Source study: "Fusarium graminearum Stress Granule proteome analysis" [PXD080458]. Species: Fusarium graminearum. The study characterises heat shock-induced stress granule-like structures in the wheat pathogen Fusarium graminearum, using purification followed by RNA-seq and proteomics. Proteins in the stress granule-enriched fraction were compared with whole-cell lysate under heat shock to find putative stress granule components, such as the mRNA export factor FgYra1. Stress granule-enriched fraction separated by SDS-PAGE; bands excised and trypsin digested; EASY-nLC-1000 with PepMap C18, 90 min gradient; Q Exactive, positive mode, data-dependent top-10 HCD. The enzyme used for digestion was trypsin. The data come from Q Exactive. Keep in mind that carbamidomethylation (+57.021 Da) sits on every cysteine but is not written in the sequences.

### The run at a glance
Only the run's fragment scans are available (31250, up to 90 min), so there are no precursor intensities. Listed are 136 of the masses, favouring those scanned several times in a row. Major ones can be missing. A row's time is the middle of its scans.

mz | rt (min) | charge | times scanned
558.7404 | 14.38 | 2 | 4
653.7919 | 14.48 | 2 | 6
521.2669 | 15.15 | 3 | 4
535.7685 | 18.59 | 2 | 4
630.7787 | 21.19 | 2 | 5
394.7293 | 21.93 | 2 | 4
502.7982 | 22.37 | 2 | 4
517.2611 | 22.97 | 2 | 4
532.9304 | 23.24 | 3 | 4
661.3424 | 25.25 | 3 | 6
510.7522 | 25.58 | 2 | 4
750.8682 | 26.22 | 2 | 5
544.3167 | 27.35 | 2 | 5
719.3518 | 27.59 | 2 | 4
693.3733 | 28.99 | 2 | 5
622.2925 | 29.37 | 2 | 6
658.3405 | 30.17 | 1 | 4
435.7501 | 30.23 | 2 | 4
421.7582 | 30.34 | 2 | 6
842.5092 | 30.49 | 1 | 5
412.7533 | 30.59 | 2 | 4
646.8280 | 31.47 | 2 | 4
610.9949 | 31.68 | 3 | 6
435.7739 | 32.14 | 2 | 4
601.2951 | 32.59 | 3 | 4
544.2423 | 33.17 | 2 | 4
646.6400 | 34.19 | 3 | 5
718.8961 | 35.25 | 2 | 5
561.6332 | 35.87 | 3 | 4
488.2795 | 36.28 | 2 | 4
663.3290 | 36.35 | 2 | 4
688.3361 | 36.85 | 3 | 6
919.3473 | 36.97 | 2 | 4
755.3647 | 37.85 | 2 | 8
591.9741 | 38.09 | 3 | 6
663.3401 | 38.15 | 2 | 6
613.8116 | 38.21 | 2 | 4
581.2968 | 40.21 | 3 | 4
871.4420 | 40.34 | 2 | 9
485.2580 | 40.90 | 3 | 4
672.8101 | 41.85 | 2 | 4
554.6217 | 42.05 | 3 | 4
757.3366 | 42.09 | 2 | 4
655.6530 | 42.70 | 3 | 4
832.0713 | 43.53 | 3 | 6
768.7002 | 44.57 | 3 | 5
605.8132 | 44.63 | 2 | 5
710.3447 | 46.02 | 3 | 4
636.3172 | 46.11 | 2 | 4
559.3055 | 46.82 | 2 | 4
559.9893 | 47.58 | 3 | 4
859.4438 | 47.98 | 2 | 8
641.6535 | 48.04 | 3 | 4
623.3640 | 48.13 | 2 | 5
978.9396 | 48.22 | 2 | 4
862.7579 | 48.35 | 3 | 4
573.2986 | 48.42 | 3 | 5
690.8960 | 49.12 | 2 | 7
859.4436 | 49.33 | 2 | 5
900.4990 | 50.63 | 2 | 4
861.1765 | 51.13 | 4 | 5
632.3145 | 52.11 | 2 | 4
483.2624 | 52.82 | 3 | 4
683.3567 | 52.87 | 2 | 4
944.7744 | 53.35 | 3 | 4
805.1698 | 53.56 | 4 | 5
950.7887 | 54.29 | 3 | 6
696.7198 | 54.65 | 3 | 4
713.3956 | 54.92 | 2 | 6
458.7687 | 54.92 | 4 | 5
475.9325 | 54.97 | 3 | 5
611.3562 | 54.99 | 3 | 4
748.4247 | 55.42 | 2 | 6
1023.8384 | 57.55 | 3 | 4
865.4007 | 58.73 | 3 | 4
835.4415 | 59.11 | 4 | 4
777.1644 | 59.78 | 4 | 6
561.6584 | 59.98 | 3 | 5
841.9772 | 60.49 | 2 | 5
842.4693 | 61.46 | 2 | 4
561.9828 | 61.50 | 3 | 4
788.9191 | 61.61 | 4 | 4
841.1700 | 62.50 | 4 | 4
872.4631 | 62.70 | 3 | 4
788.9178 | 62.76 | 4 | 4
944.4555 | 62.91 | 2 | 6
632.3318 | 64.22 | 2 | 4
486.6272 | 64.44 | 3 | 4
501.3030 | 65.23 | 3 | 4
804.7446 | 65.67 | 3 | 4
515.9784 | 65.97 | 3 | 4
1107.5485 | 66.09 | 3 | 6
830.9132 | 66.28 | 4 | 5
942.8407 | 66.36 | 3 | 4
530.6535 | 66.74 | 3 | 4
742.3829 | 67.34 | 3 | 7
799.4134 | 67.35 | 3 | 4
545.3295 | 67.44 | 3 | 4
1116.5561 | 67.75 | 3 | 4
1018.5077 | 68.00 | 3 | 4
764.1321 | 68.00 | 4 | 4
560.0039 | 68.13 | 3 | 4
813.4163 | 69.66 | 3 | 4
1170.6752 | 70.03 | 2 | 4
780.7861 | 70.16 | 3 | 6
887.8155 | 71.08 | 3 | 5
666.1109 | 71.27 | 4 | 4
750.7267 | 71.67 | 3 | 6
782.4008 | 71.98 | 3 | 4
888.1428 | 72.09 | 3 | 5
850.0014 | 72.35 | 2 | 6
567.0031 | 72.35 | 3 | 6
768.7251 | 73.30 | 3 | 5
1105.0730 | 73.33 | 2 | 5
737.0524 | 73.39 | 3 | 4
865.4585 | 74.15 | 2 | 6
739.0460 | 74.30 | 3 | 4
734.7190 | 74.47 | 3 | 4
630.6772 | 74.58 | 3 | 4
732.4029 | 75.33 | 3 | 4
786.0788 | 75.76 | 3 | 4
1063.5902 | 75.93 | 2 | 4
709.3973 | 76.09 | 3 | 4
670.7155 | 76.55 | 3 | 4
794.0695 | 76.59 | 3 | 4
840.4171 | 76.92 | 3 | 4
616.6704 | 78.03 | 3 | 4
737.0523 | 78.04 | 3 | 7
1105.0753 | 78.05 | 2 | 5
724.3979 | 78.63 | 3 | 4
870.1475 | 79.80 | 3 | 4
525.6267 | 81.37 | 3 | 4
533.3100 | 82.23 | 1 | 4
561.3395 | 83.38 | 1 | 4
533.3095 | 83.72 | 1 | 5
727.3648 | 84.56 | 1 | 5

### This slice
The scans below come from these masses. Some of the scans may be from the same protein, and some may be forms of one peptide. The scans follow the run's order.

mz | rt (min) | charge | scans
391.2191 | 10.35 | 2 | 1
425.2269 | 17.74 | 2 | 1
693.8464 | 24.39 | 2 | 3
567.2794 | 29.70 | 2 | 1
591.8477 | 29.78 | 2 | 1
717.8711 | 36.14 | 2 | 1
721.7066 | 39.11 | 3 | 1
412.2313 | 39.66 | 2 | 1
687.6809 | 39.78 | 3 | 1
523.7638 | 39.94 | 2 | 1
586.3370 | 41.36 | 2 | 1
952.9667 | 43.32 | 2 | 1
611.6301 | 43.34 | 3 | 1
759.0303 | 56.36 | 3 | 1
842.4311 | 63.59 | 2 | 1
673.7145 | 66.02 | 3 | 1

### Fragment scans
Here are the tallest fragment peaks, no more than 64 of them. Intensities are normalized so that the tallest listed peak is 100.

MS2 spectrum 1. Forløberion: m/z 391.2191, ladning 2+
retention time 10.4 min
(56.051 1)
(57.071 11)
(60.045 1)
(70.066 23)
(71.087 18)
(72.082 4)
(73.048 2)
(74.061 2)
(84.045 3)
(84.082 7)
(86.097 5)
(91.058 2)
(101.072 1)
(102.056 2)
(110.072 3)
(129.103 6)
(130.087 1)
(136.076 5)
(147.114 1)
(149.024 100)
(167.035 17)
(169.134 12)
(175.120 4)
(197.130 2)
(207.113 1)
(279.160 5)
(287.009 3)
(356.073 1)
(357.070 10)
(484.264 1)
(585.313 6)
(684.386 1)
Top hit: PVTTHAR
P(correct): 75%
What each peak is: immonium P at 70.07 | immonium V at 72.08 | immonium T at 74.06 | immonium H at 110.07 | a2 at 169.13 | y1 at 175.12 | b2 at 197.13 | y4 at 484.26 | y5 at 585.31 | y6 at 684.39

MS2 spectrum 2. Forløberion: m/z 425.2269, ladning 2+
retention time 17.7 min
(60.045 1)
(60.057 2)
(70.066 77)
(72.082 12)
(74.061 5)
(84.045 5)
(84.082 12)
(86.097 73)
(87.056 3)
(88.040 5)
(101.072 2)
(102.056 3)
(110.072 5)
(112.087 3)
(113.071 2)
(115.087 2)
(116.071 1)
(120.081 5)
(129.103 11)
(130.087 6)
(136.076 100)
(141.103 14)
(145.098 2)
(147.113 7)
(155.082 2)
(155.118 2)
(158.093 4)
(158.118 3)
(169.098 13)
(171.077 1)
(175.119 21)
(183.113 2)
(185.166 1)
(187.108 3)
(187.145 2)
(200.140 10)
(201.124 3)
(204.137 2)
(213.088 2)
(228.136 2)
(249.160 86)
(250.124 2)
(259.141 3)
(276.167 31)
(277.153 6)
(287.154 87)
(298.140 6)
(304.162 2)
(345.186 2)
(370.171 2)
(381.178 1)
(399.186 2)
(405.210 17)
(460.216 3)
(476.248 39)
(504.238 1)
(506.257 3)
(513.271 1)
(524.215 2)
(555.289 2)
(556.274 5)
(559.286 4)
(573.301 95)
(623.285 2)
Top hit: YIPAETR
P(correct): 98%
What each peak is: immonium P at 70.07 | immonium T at 74.06 | immonium E-H2O at 84.05 | immonium L/I at 86.10 | immonium E at 102.06 | immonium R-NH3 at 112.09 | immonium Y at 136.08 | int PA-CO at 141.10 | y1-NH3 at 158.09 | int PA at 169.10 | y1 at 175.12 | a2 at 249.16 | b2-H2O at 259.14 | y2 at 276.17 | b2 at 277.15 | y5^2 at 287.15 | int PAE at 298.14 | int PAET at 399.19 | y3 at 405.21 | y4 at 476.25 | y5-H2O at 555.29 | b5-H2O at 556.27 | y5 at 573.30

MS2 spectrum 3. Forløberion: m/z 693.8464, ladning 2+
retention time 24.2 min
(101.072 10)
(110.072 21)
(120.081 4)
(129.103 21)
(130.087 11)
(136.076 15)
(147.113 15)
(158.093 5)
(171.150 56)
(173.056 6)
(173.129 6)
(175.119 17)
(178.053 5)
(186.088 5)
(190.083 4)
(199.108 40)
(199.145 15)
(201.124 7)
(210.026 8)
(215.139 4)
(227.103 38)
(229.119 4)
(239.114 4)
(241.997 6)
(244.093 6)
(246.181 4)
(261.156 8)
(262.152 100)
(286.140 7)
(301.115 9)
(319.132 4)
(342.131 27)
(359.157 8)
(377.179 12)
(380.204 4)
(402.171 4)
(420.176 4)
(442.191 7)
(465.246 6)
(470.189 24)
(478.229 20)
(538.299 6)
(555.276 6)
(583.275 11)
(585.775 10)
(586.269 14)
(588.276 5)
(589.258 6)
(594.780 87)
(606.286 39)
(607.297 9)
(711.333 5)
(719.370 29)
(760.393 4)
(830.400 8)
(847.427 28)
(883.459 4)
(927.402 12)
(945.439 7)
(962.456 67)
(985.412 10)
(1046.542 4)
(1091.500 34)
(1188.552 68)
Top hit: VVPEDQLQTDSR
P(correct): 99%
What each peak is: immonium Q at 101.07 | y1-NH3 at 158.09 | a2 at 171.15 | y1 at 175.12 | int PE-CO at 199.11 | b2 at 199.15 | int PE at 227.10 | int DQ at 244.09 | y2 at 262.15 | int PED at 342.13 | y3 at 377.18 | int PEDQ at 470.19 | y4 at 478.23 | int PEDQL at 583.28 | y10-H2O^2 at 585.78 | y10-NH3^2 at 586.27 | y5-H2O at 588.28 | y5-NH3 at 589.26 | y10^2 at 594.78 | y5 at 606.29 | int PEDQLQ at 711.33 | y6 at 719.37 | y7-NH3 at 830.40 | y7 at 847.43 | y8-NH3 at 945.44 | y8 at 962.46 | y9 at 1091.50 | y10 at 1188.55

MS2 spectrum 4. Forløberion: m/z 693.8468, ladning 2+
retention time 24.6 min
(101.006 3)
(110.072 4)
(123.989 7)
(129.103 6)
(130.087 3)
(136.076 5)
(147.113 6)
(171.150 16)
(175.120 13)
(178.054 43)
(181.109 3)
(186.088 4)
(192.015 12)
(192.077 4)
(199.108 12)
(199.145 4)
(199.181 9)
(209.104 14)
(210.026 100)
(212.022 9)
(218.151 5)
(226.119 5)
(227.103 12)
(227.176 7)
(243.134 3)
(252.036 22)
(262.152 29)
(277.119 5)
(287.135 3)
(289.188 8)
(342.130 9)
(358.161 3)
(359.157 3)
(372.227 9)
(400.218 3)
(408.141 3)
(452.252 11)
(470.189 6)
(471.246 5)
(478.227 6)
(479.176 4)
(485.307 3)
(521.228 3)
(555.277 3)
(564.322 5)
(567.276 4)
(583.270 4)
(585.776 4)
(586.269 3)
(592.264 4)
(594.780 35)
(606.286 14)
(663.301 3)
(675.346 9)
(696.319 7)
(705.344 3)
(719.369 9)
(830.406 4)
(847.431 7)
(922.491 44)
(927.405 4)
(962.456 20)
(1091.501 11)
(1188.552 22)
Same precursor as scan 3 and at about the same time. The peaks in common include that scan's y4, y5, y6, y7, y8, y9, y10 and y10^2.
Top hit: VVPEDQLQTDSR
P(correct): 99%
What each peak is: a2 at 171.15 | y1 at 175.12 | b2 at 199.15 | y2 at 262.15 | int PED at 342.13 | int PEDQ at 470.19 | y4 at 478.23 | int PEDQL at 583.27 | y10-H2O^2 at 585.78 | y10-NH3^2 at 586.27 | y10^2 at 594.78 | y5 at 606.29 | y6 at 719.37 | y7-NH3 at 830.41 | y7 at 847.43 | y8 at 962.46 | y9 at 1091.50 | y10 at 1188.55

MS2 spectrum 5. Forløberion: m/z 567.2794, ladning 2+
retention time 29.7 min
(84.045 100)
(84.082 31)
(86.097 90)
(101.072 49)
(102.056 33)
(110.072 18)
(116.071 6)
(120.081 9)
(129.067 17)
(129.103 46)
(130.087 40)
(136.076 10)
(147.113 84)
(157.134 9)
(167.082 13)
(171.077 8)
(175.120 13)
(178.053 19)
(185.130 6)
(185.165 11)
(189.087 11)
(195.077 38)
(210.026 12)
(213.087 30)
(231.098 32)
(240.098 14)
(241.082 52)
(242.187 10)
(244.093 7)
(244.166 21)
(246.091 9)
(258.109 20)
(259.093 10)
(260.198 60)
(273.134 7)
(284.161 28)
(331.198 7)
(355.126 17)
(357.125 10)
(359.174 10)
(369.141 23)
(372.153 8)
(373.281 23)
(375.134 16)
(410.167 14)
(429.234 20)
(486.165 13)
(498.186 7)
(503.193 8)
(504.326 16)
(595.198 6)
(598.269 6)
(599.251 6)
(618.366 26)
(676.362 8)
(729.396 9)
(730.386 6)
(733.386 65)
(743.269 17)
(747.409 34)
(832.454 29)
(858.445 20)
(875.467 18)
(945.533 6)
Top hit: EEQENMILK
P(correct): 99%
What each peak is: immonium E-H2O at 84.05 | immonium K-NH3 at 84.08 | immonium L/I at 86.10 | immonium Q at 101.07 | a1 at 102.06 | y1-H2O at 129.10 | y1-NH3 at 130.09 | y1 at 147.11 | a2 at 231.10 | int EQ-H2O at 240.10 | b2-H2O at 241.08 | y2-H2O at 242.19 | int EN at 244.09 | int NM at 246.09 | int EQ at 258.11 | b2 at 259.09 | y2 at 260.20 | int ENM-H2O at 357.13 | int NMI at 359.17 | b3-H2O at 369.14 | int QEN at 372.15 | y3 at 373.28 | int ENM at 375.13 | y7-H2O^2 at 429.23 | b4-H2O at 498.19 | int QENM at 503.19 | y4 at 504.33 | y5 at 618.37 | y6-H2O at 729.40 | y6-NH3 at 730.39 | b6-H2O at 743.27 | y6 at 747.41 | y7-NH3 at 858.45 | y7 at 875.47

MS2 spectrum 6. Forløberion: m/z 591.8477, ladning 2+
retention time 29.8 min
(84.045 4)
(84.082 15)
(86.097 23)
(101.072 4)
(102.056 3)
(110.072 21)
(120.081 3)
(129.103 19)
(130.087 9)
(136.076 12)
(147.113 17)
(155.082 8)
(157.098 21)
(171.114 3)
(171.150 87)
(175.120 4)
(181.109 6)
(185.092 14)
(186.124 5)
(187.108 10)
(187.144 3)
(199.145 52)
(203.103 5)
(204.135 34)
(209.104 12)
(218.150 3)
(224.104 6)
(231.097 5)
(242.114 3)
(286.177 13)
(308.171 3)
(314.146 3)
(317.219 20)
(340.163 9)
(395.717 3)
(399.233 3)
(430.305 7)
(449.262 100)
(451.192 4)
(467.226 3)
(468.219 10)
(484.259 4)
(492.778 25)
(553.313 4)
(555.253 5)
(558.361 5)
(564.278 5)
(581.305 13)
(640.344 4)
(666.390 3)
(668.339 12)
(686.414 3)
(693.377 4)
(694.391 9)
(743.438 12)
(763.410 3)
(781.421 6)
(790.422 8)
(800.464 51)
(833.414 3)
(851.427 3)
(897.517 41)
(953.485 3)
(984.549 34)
Top hit: VVSPGGQQILGK
P(correct): 99%
What each peak is: immonium Q-NH3 at 84.05 | immonium K-NH3 at 84.08 | immonium L/I at 86.10 | immonium Q at 101.07 | y1-H2O at 129.10 | y1-NH3 at 130.09 | y1 at 147.11 | int PG at 155.08 | int SP-CO at 157.10 | int LG at 171.11 | a2 at 171.15 | int SP at 185.09 | y2-H2O at 186.12 | y2-NH3 at 187.11 | b2 at 199.15 | y2 at 204.14 | int SPG-H2O at 224.10 | int SPG at 242.11 | b3 at 286.18 | int GQQ at 314.15 | y3 at 317.22 | int PGGQ at 340.16 | y4 at 430.31 | y9^2 at 449.26 | int PGGQQ at 468.22 | y10^2 at 492.78 | y5 at 558.36 | int PGGQQI at 581.31 | y6 at 686.41 | y7 at 743.44 | y8 at 800.46 | y9 at 897.52 | y10 at 984.55

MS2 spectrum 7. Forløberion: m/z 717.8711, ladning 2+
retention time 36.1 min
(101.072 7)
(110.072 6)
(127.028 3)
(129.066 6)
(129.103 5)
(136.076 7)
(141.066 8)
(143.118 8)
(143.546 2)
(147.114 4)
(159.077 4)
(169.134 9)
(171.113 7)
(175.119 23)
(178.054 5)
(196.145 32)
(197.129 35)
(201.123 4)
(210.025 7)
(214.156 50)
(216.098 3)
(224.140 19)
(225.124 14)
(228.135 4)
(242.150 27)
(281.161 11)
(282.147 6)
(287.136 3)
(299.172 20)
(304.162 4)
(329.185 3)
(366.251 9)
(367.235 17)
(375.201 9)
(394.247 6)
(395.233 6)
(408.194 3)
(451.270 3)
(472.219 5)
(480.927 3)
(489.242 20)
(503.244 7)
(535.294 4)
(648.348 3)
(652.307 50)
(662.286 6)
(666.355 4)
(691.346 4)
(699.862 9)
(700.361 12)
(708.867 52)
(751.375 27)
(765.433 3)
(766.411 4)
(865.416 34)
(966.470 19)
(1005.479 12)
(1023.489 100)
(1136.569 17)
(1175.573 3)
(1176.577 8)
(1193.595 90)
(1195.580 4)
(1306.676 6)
Top hit: QLGLGTNVYNAER
P(correct): 99%
What each peak is: a1 at 101.07 | immonium Y at 136.08 | int GT-H2O at 141.07 | int LG-CO at 143.12 | int GT at 159.08 | int LG at 171.11 | y1 at 175.12 | a2 at 214.16 | int TN at 216.10 | b2-H2O at 224.14 | b2-NH3 at 225.12 | int GLG at 228.14 | b2 at 242.15 | b3-H2O at 281.16 | b3-NH3 at 282.15 | y2-NH3 at 287.14 | b3 at 299.17 | y2 at 304.16 | int GLGT at 329.19 | y3 at 375.20 | b4-H2O at 394.25 | b4-NH3 at 395.23 | b5-H2O at 451.27 | y4-NH3 at 472.22 | y4 at 489.24 | y9-H2O^2 at 503.24 | y5 at 652.31 | b7-H2O at 666.36 | p-H2O^2 at 708.87 | y6 at 751.38 | b8-H2O at 765.43 | b8-NH3 at 766.41 | y7 at 865.42 | y8 at 966.47 | y9-H2O at 1005.48 | y9 at 1023.49 | y10 at 1136.57 | y11-H2O at 1175.57 | y11-NH3 at 1176.58 | y11 at 1193.60 | y12 at 1306.68

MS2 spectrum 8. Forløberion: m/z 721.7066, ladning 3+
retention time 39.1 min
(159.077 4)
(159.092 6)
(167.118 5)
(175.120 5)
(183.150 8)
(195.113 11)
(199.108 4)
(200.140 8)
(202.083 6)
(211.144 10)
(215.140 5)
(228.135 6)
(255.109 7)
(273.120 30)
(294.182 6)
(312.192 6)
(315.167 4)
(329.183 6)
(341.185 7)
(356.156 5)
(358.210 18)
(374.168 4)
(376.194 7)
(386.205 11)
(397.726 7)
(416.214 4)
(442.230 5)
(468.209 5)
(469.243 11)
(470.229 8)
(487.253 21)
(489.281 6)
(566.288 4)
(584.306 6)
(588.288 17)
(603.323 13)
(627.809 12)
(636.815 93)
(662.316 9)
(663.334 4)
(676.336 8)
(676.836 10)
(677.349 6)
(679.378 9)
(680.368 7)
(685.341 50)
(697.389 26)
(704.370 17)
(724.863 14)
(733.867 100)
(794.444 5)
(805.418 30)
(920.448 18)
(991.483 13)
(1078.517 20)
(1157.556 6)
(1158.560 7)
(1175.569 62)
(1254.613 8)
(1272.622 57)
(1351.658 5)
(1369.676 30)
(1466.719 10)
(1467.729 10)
Top hit: ASNITPLPPPPSADTTNLNSR
P(correct): 99%
What each peak is: b2 at 159.08 | int PP-CO at 167.12 | y1 at 175.12 | int PL-CO at 183.15 | int PP at 195.11 | int TP at 199.11 | int NI-CO at 200.14 | int SN at 202.08 | int PL at 211.14 | int IT at 215.14 | int NI at 228.14 | b3-H2O at 255.11 | b3 at 273.12 | int ITP-H2O at 294.18 | int ITP at 312.19 | int SNI at 315.17 | int NIT at 329.18 | a4 at 358.21 | y3 at 376.19 | b4 at 386.21 | int SNIT at 416.21 | int PPSAD at 468.21 | b5-H2O at 469.24 | b5-NH3 at 470.23 | b5 at 487.25 | y4 at 489.28 | b6 at 584.31 | y11^2 at 588.29 | y5 at 603.32 | y12-H2O^2 at 627.81 | y12^2 at 636.82 | y13-H2O^2 at 676.34 | y13-H2O^2 13C at 676.84 | b7-H2O at 679.38 | b7-NH3 at 680.37 | y13^2 at 685.34 | b7 at 697.39 | y6 at 704.37 | y14-H2O^2 at 724.86 | y14^2 at 733.87 | b8 at 794.44 | y7 at 805.42 | y8 at 920.45 | y9 at 991.48 | y10 at 1078.52 | y11-H2O at 1157.56 | y11-H2O 13C at 1158.56 | y11 at 1175.57 | y12-H2O at 1254.61 | y12 at 1272.62 | y13-H2O at 1351.66 | y13 at 1369.68 | y14 at 1466.72 | y14 13C at 1467.73

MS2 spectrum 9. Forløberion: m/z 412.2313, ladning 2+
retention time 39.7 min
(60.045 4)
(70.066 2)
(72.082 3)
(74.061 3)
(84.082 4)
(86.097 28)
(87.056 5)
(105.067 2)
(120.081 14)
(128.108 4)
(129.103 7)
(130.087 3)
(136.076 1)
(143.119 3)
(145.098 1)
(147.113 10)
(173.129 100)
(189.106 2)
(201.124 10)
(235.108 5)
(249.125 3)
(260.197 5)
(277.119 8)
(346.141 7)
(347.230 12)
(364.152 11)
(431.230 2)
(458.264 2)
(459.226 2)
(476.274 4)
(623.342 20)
Top hit: SIFESLK
P(correct): 99%
What each peak is: a1 at 60.05 | immonium K-NH3 at 84.08 | immonium L/I at 86.10 | immonium F at 120.08 | y1-H2O at 129.10 | y1-NH3 at 130.09 | y1 at 147.11 | a2 at 173.13 | b2 at 201.12 | int FE-CO at 249.13 | y2 at 260.20 | int FE at 277.12 | int FES-H2O at 346.14 | y3 at 347.23 | int FES at 364.15 | y4-H2O at 458.26 | b4-H2O at 459.23 | y4 at 476.27 | y5 at 623.34

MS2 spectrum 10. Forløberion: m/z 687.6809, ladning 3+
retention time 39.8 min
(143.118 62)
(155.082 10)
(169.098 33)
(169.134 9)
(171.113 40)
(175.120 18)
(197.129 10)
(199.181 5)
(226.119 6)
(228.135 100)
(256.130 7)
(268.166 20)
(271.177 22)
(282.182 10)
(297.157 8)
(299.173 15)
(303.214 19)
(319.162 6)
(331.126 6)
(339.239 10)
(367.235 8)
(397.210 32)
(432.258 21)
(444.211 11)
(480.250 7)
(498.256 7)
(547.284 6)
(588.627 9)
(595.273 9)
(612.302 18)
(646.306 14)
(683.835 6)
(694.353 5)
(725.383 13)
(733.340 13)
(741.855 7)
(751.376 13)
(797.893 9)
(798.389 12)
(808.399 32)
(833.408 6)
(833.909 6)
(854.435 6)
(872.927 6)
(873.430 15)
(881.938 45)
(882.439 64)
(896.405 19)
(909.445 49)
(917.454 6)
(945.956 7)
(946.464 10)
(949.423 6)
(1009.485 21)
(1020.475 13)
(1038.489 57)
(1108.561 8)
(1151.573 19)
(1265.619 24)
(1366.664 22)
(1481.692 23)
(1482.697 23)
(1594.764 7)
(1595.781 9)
Top hit: AVGAPALDTNIETGGFDEKR
P(correct): 99%
What each peak is: a2 at 143.12 | int AP at 169.10 | b2 at 171.11 | y1 at 175.12 | int GAP at 226.12 | b3 at 228.14 | a4 at 271.18 | int PAL at 282.18 | int GAPA at 297.16 | b4 at 299.17 | y2 at 303.21 | int DTN at 331.13 | int PALD at 397.21 | y3 at 432.26 | int LDTN at 444.21 | int PALDT at 498.26 | y4 at 547.28 | int PALDTN at 612.30 | y12^2 at 683.84 | y5 at 694.35 | y6 at 751.38 | y14^2 at 797.89 | y14^2 13C at 798.39 | y7 at 808.40 | y15^2 at 833.41 | y15^2 13C at 833.91 | y16-H2O^2 at 872.93 | y16-NH3^2 at 873.43 | y16^2 at 881.94 | y16^2 13C at 882.44 | y8 at 909.45 | y17^2 at 917.45 | y9-H2O at 1020.48 | y9 at 1038.49 | y10 at 1151.57 | y11 at 1265.62 | y12 at 1366.66 | y13 at 1481.69 | y13 13C at 1482.70 | y14 at 1594.76 | y14 13C at 1595.78
Apparently also in the isolation window: GPLVIYSPETDGK, 2+, precursor 688.36. Ions: b2 at 155.08 | b3 at 268.17 | y3 at 319.16 | b4 at 367.24 | y6 at 646.31 | y7 at 733.34 | y8 at 896.41 | y9 at 1009.49 | y10 at 1108.56

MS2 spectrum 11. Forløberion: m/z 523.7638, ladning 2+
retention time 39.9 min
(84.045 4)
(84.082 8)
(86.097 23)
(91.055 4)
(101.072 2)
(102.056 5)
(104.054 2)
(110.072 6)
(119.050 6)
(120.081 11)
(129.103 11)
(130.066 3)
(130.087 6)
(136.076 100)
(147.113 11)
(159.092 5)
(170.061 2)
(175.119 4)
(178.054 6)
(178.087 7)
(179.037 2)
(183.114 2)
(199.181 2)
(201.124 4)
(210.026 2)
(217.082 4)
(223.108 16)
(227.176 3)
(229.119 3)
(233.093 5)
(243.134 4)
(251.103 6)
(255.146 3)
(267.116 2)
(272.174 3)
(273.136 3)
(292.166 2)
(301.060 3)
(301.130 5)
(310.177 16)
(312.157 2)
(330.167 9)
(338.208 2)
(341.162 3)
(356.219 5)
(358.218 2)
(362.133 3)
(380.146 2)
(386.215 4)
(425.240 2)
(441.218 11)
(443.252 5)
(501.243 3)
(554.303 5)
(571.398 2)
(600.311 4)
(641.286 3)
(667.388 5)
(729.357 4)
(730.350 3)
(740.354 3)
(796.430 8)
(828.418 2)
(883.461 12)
Top hit: YSELLMYK
P(correct): 99%
What each peak is: immonium E-H2O at 84.05 | immonium K-NH3 at 84.08 | immonium L/I at 86.10 | immonium E at 102.06 | immonium M at 104.05 | y1-H2O at 129.10 | y1-NH3 at 130.09 | immonium Y at 136.08 | y1 at 147.11 | int LL-CO at 199.18 | int SE at 217.08 | a2 at 223.11 | int LL at 227.18 | b2-H2O at 233.09 | int EL at 243.13 | b2 at 251.10 | y2-H2O at 292.17 | y2 at 310.18 | int SEL-H2O at 312.16 | int SEL at 330.17 | int ELL-H2O at 338.21 | int ELL at 356.22 | int LLM at 358.22 | b3-H2O at 362.13 | b3 at 380.15 | y3 at 441.22 | int SELL at 443.25 | y4 at 554.30 | y5 at 667.39 | y6 at 796.43 | y7 at 883.46

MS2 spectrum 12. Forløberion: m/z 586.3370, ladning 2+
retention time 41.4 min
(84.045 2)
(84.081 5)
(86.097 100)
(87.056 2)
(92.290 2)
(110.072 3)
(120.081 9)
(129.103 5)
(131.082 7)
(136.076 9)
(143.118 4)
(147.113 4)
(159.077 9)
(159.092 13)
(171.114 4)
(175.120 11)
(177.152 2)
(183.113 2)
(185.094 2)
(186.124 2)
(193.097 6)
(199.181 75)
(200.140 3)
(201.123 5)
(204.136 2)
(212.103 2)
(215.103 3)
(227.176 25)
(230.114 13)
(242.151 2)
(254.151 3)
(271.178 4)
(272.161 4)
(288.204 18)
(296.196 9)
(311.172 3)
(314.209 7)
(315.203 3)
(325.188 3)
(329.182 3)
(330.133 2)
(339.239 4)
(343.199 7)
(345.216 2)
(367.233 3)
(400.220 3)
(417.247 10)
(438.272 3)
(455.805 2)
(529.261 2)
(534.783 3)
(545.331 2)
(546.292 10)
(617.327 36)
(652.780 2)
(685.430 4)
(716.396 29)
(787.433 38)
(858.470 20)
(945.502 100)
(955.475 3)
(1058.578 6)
Top hit: LLSAAVAEEIR
P(correct): 99%
What each peak is: immonium E-H2O at 84.05 | immonium L/I at 86.10 | int SA-CO at 131.08 | int AV-CO at 143.12 | int SA at 159.08 | int AV at 171.11 | y1 at 175.12 | int LS-H2O at 183.11 | a2 at 199.18 | int LS at 201.12 | int SAA-H2O at 212.10 | b2 at 227.18 | int SAA at 230.11 | int AAV at 242.15 | int LSA-H2O at 254.15 | y2-NH3 at 271.18 | int LSA at 272.16 | y2 at 288.20 | b3-H2O at 296.20 | b3 at 314.21 | int SAAV at 329.18 | int AEE at 330.13 | int LSAA at 343.20 | b4-H2O at 367.23 | y3-NH3 at 400.22 | y3 at 417.25 | b5-H2O at 438.27 | y4-NH3 at 529.26 | y4 at 546.29 | y5 at 617.33 | y6 at 716.40 | y7 at 787.43 | y8 at 858.47 | y9 at 945.50 | y10 at 1058.58

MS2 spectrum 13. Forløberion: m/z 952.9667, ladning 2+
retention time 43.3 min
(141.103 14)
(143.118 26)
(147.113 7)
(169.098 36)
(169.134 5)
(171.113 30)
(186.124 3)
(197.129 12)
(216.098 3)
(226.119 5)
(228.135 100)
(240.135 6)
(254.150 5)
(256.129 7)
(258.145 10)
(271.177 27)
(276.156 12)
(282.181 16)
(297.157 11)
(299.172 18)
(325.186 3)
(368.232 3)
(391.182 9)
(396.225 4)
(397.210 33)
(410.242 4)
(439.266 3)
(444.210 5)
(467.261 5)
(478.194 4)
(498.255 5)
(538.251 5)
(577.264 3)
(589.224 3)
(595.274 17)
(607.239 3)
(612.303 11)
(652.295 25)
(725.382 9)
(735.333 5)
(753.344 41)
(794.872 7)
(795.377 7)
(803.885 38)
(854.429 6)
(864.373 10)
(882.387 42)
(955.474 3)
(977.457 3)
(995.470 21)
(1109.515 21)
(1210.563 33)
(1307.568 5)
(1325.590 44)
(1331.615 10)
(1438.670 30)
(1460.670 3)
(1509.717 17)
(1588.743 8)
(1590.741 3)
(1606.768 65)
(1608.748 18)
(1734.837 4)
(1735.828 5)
Against scan 10, this peptide measures about 156.10 Da lighter. Shared peaks include that scan's b2, b3 and b4. Shifted by that mass: that scan's y2 to 147.11 (y1 here), y3 to 276.16 (y2 here), y4 to 391.18 (y3 here), y5 to 538.25 (y4 here), y6 to 595.27 (y5 here).
Top hit: AVGAPALDTNIETGGFDEK
P(correct): 99%
What each peak is: int AP-CO at 141.10 | a2 at 143.12 | y1 at 147.11 | int AP at 169.10 | b2 at 171.11 | int TN at 216.10 | int GAP at 226.12 | b3 at 228.14 | int APA at 240.14 | y2-H2O at 258.15 | a4 at 271.18 | y2 at 276.16 | int PAL at 282.18 | int GAPA at 297.16 | b4 at 299.17 | int VGAP at 325.19 | a5 at 368.23 | y3 at 391.18 | b5 at 396.23 | int PALD at 397.21 | a6 at 439.27 | int LDTN at 444.21 | b6 at 467.26 | int PALDT at 498.26 | y4 at 538.25 | y5-H2O at 577.26 | y5 at 595.27 | int PALDTN at 612.30 | y6 at 652.30 | y7-H2O at 735.33 | y7 at 753.34 | y15-NH3^2 at 795.38 | y15^2 at 803.89 | y8-H2O at 864.37 | y8 at 882.39 | y9-H2O at 977.46 | y9 at 995.47 | y10 at 1109.52 | y11 at 1210.56 | y12-H2O at 1307.57 | y12 at 1325.59 | y13 at 1438.67 | y14 at 1509.72 | y15-H2O at 1588.74 | y15 at 1606.77 | y17 at 1734.84 | y17 13C at 1735.83

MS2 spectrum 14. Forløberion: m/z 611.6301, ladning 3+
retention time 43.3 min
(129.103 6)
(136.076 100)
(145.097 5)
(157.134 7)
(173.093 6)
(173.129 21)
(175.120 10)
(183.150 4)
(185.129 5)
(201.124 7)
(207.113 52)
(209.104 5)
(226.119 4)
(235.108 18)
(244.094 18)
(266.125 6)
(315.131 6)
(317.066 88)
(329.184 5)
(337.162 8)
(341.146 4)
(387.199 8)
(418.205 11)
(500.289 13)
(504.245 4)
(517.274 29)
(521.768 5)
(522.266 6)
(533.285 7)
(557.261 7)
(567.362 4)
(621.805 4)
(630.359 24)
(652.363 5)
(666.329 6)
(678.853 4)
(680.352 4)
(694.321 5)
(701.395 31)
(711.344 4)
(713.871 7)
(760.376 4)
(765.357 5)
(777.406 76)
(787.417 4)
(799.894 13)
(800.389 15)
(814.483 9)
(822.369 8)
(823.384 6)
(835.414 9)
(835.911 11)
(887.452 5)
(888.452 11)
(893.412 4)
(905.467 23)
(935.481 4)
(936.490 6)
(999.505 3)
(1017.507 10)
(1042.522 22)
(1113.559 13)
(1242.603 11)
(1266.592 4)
Top hit: YAGDALEAHQPFGFGPR
P(correct): 99%
What each peak is: immonium Y at 136.08 | int AL-CO at 157.13 | y1 at 175.12 | int AL at 185.13 | a2 at 207.11 | int AH at 209.10 | int QP at 226.12 | b2 at 235.11 | int AGD at 244.09 | int HQ at 266.13 | int AGDA at 315.13 | int AHQ at 337.16 | y9^2 at 521.77 | y9^2 13C at 522.27 | y5 at 533.29 | y11^2 at 621.81 | y6 at 680.35 | y13^2 at 713.87 | y7-NH3 at 760.38 | y7 at 777.41 | y15^2 at 799.89 | y15^2 13C at 800.39 | y16^2 at 835.41 | y16^2 13C at 835.91 | y8-NH3 at 888.45 | y8 at 905.47 | y9 at 1042.52 | y10 at 1113.56 | y11 at 1242.60

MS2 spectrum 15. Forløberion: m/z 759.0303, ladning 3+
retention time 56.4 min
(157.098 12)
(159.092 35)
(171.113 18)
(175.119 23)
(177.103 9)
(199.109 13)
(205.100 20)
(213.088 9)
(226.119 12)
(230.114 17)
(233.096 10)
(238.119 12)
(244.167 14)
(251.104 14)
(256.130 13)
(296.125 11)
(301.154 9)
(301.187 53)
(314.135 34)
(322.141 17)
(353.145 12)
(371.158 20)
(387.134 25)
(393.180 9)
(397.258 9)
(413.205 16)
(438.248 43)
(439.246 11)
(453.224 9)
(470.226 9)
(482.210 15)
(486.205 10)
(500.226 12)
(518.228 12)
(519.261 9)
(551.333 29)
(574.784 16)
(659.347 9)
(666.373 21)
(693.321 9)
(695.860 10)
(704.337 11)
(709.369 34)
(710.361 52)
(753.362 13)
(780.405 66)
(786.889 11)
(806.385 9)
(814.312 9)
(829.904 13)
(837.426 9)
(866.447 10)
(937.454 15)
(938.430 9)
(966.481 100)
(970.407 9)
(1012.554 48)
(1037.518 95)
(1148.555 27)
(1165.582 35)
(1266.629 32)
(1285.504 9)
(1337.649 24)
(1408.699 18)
Top hit: FGPTDVSYAATQAWNDIHGPK
P(correct): 99%
What each peak is: immonium W at 159.09 | int PT-CO at 171.11 | a2 at 177.10 | int PT at 199.11 | b2 at 205.10 | int TQ at 230.11 | int GPT-H2O at 238.12 | y2 at 244.17 | int SY at 251.10 | int GPT at 256.13 | int PTD-H2O at 296.13 | int ATQ at 301.15 | y3 at 301.19 | int PTD at 314.14 | int SYA at 322.14 | int GPTD at 371.16 | int SYAA at 393.18 | int PTDV at 413.21 | y4 at 438.25 | int QAWN at 500.23 | b5 at 518.23 | y9^2 at 519.26 | y5 at 551.33 | y10-NH3^2 at 574.78 | p-NH3^3 at 753.36 | y7 at 780.41 | y15^2 at 829.90 | b9 at 938.43 | y8 at 966.48 | y9 at 1037.52 | y10-NH3 at 1148.56 | y10 at 1165.58 | y11 at 1266.63 | y13 at 1408.70

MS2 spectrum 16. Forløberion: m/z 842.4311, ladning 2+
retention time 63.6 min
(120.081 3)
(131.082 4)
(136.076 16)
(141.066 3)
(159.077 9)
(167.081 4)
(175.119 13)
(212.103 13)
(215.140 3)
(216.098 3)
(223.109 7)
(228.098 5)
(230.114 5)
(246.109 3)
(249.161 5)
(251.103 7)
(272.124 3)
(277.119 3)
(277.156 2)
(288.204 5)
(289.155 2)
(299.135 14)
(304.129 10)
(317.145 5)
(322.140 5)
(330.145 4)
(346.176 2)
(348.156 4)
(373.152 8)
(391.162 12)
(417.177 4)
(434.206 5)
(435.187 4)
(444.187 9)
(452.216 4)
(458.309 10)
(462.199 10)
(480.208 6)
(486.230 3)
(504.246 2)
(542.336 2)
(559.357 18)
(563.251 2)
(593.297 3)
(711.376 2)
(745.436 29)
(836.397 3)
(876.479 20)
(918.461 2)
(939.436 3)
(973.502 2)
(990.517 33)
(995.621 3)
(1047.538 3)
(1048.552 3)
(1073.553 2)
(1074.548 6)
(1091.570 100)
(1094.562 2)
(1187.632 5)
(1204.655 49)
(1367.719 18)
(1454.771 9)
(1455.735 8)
Top hit: ASASYITNMWTGLIR
P(correct): 99%
What each peak is: a2 at 131.08 | immonium Y at 136.08 | b2-H2O at 141.07 | b2 at 159.08 | y1 at 175.12 | b3-H2O at 212.10 | int IT at 215.14 | int TN at 216.10 | int SY-CO at 223.11 | int SAS-H2O at 228.10 | b3 at 230.11 | int SAS at 246.11 | int YI-CO at 249.16 | int SY at 251.10 | int YI at 277.16 | y2 at 288.20 | b4-H2O at 299.14 | int ASY-H2O at 304.13 | b4 at 317.15 | int ASY at 322.14 | a5 at 452.22 | y4 at 458.31 | b5-H2O at 462.20 | b5 at 480.21 | y5-NH3 at 542.34 | y5 at 559.36 | b6 at 593.30 | y6 at 745.44 | y7 at 876.48 | b9 at 939.44 | y8-NH3 at 973.50 | y8 at 990.52 | y9-H2O at 1073.55 | y9-NH3 at 1074.55 | y9 at 1091.57 | y10-NH3 at 1187.63 | y10 at 1204.66 | y11 at 1367.72

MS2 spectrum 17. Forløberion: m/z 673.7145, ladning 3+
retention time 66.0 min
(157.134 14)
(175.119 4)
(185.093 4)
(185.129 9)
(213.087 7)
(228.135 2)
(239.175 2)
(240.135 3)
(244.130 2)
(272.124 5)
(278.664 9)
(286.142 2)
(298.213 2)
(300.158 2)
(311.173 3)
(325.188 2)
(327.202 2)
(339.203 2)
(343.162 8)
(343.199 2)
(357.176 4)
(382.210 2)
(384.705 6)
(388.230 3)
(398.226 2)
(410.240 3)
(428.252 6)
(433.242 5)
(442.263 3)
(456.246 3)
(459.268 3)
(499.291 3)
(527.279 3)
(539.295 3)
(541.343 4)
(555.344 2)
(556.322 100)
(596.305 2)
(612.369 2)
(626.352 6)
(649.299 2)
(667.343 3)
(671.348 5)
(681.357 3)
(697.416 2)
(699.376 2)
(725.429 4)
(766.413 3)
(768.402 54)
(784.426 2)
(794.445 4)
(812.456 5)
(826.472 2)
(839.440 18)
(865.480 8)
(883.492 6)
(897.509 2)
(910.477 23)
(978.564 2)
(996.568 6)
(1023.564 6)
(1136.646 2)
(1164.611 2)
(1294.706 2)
Top hit: ALDGVAVVSALIAAPDPAAAAR
P(correct): 99%
What each peak is: a2 at 157.13 | y1 at 175.12 | int PD-CO at 185.09 | b2 at 185.13 | int PD at 213.09 | int GVA at 228.14 | int AAP at 240.14 | int DGV at 272.12 | y6^2 at 278.66 | int LDG at 286.14 | int ALI at 298.21 | b3 at 300.16 | int PAAA at 311.17 | int GVAV at 327.20 | int DGVA at 343.16 | b4 at 357.18 | int PAAAA at 382.21 | y8^2 at 384.71 | y4 at 388.23 | a5 at 428.25 | b5 at 456.25 | y5 at 459.27 | a6 at 499.29 | b6 at 527.28 | y6-NH3 at 539.30 | y6 at 556.32 | b7 at 626.35 | y7 at 671.35 | y8 at 768.40 | b9-H2O at 794.45 | b9 at 812.46 | y9 at 839.44 | b10-H2O at 865.48 | b10 at 883.49 | y10 at 910.48 | b11-H2O at 978.56 | b11 at 996.57 | y11 at 1023.56 | y12 at 1136.65 | y14 at 1294.71

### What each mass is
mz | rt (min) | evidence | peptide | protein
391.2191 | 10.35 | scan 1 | PVTTHAR (uncertain) | Isotrichodermin C-15 hydroxylase (A0A2H3GWR9), if the peptide is right
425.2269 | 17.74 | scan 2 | YIPAETR | Isotrichodermin C-15 hydroxylase (A0A2H3GWR9)
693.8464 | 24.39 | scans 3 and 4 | VVPEDQLQTDSR | Plasma membrane ATPase (A0A4E9ERX9)
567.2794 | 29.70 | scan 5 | EEQENMILK | Plasma membrane ATPase (A0A4E9ERX9)
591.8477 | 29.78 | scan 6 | VVSPGGQQILGK | Isotrichodermin C-15 hydroxylase (A0A2H3GWR9)
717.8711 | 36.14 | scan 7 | QLGLGTNVYNAER | Plasma membrane ATPase (A0A4E9ERX9)
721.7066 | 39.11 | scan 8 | ASNITPLPPPPSADTTNLNSR | OXR1
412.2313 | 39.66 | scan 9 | SIFESLK | Isotrichodermin C-15 hydroxylase (A0A2H3GWR9)
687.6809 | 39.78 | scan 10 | AVGAPALDTNIETGGFDEKR | Plasma membrane ATPase (A0A4E9ERX9)
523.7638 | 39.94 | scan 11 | YSELLMYK | Isotrichodermin C-15 hydroxylase (A0A2H3GWR9)
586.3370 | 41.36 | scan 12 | LLSAAVAEEIR | OXR1
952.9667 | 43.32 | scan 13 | AVGAPALDTNIETGGFDEK | Plasma membrane ATPase (A0A4E9ERX9)
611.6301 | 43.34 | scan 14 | YAGDALEAHQPFGFGPR | Isotrichodermin C-15 hydroxylase (A0A2H3GWR9)
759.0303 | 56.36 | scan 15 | FGPTDVSYAATQAWNDIHGPK | Isotrichodermin C-15 hydroxylase (A0A2H3GWR9)
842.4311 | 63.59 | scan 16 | ASASYITNMWTGLIR | OXR1
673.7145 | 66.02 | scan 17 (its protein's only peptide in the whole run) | ALDGVAVVSALIAAPDPAAAAR | Uncharacterized protein (A0A4E9DQ92) (rests on one peptide)

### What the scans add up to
- Scans 2, 6, 9, 11, 14 and 15: 6 peptides of Isotrichodermin C-15 hydroxylase (FUG_LOCUS133083, A0A2H3GWR9, Gibberella zeae). These scans cover residues 71-91, 144-151, 200-206, 360-378 and 411-427 of its 490 residues. Scan 1 may belong here too.
- Scans 3, 4, 5, 7, 10 and 13: 5 peptides of Plasma membrane ATPase (FUG_LOCUS580709, A0A4E9ERX9, Gibberella zeae). These scans cover residues 6-25, 76-87, 109-117 and 573-585 of its 1424 residues.
- Scans 8, 12 and 16: 3 peptides of Oxidation resistance protein 1 (OXR1, Q4I8S2, Gibberella zeae). These scans cover residues 27-41, 112-122 and 202-222 of its 326 residues.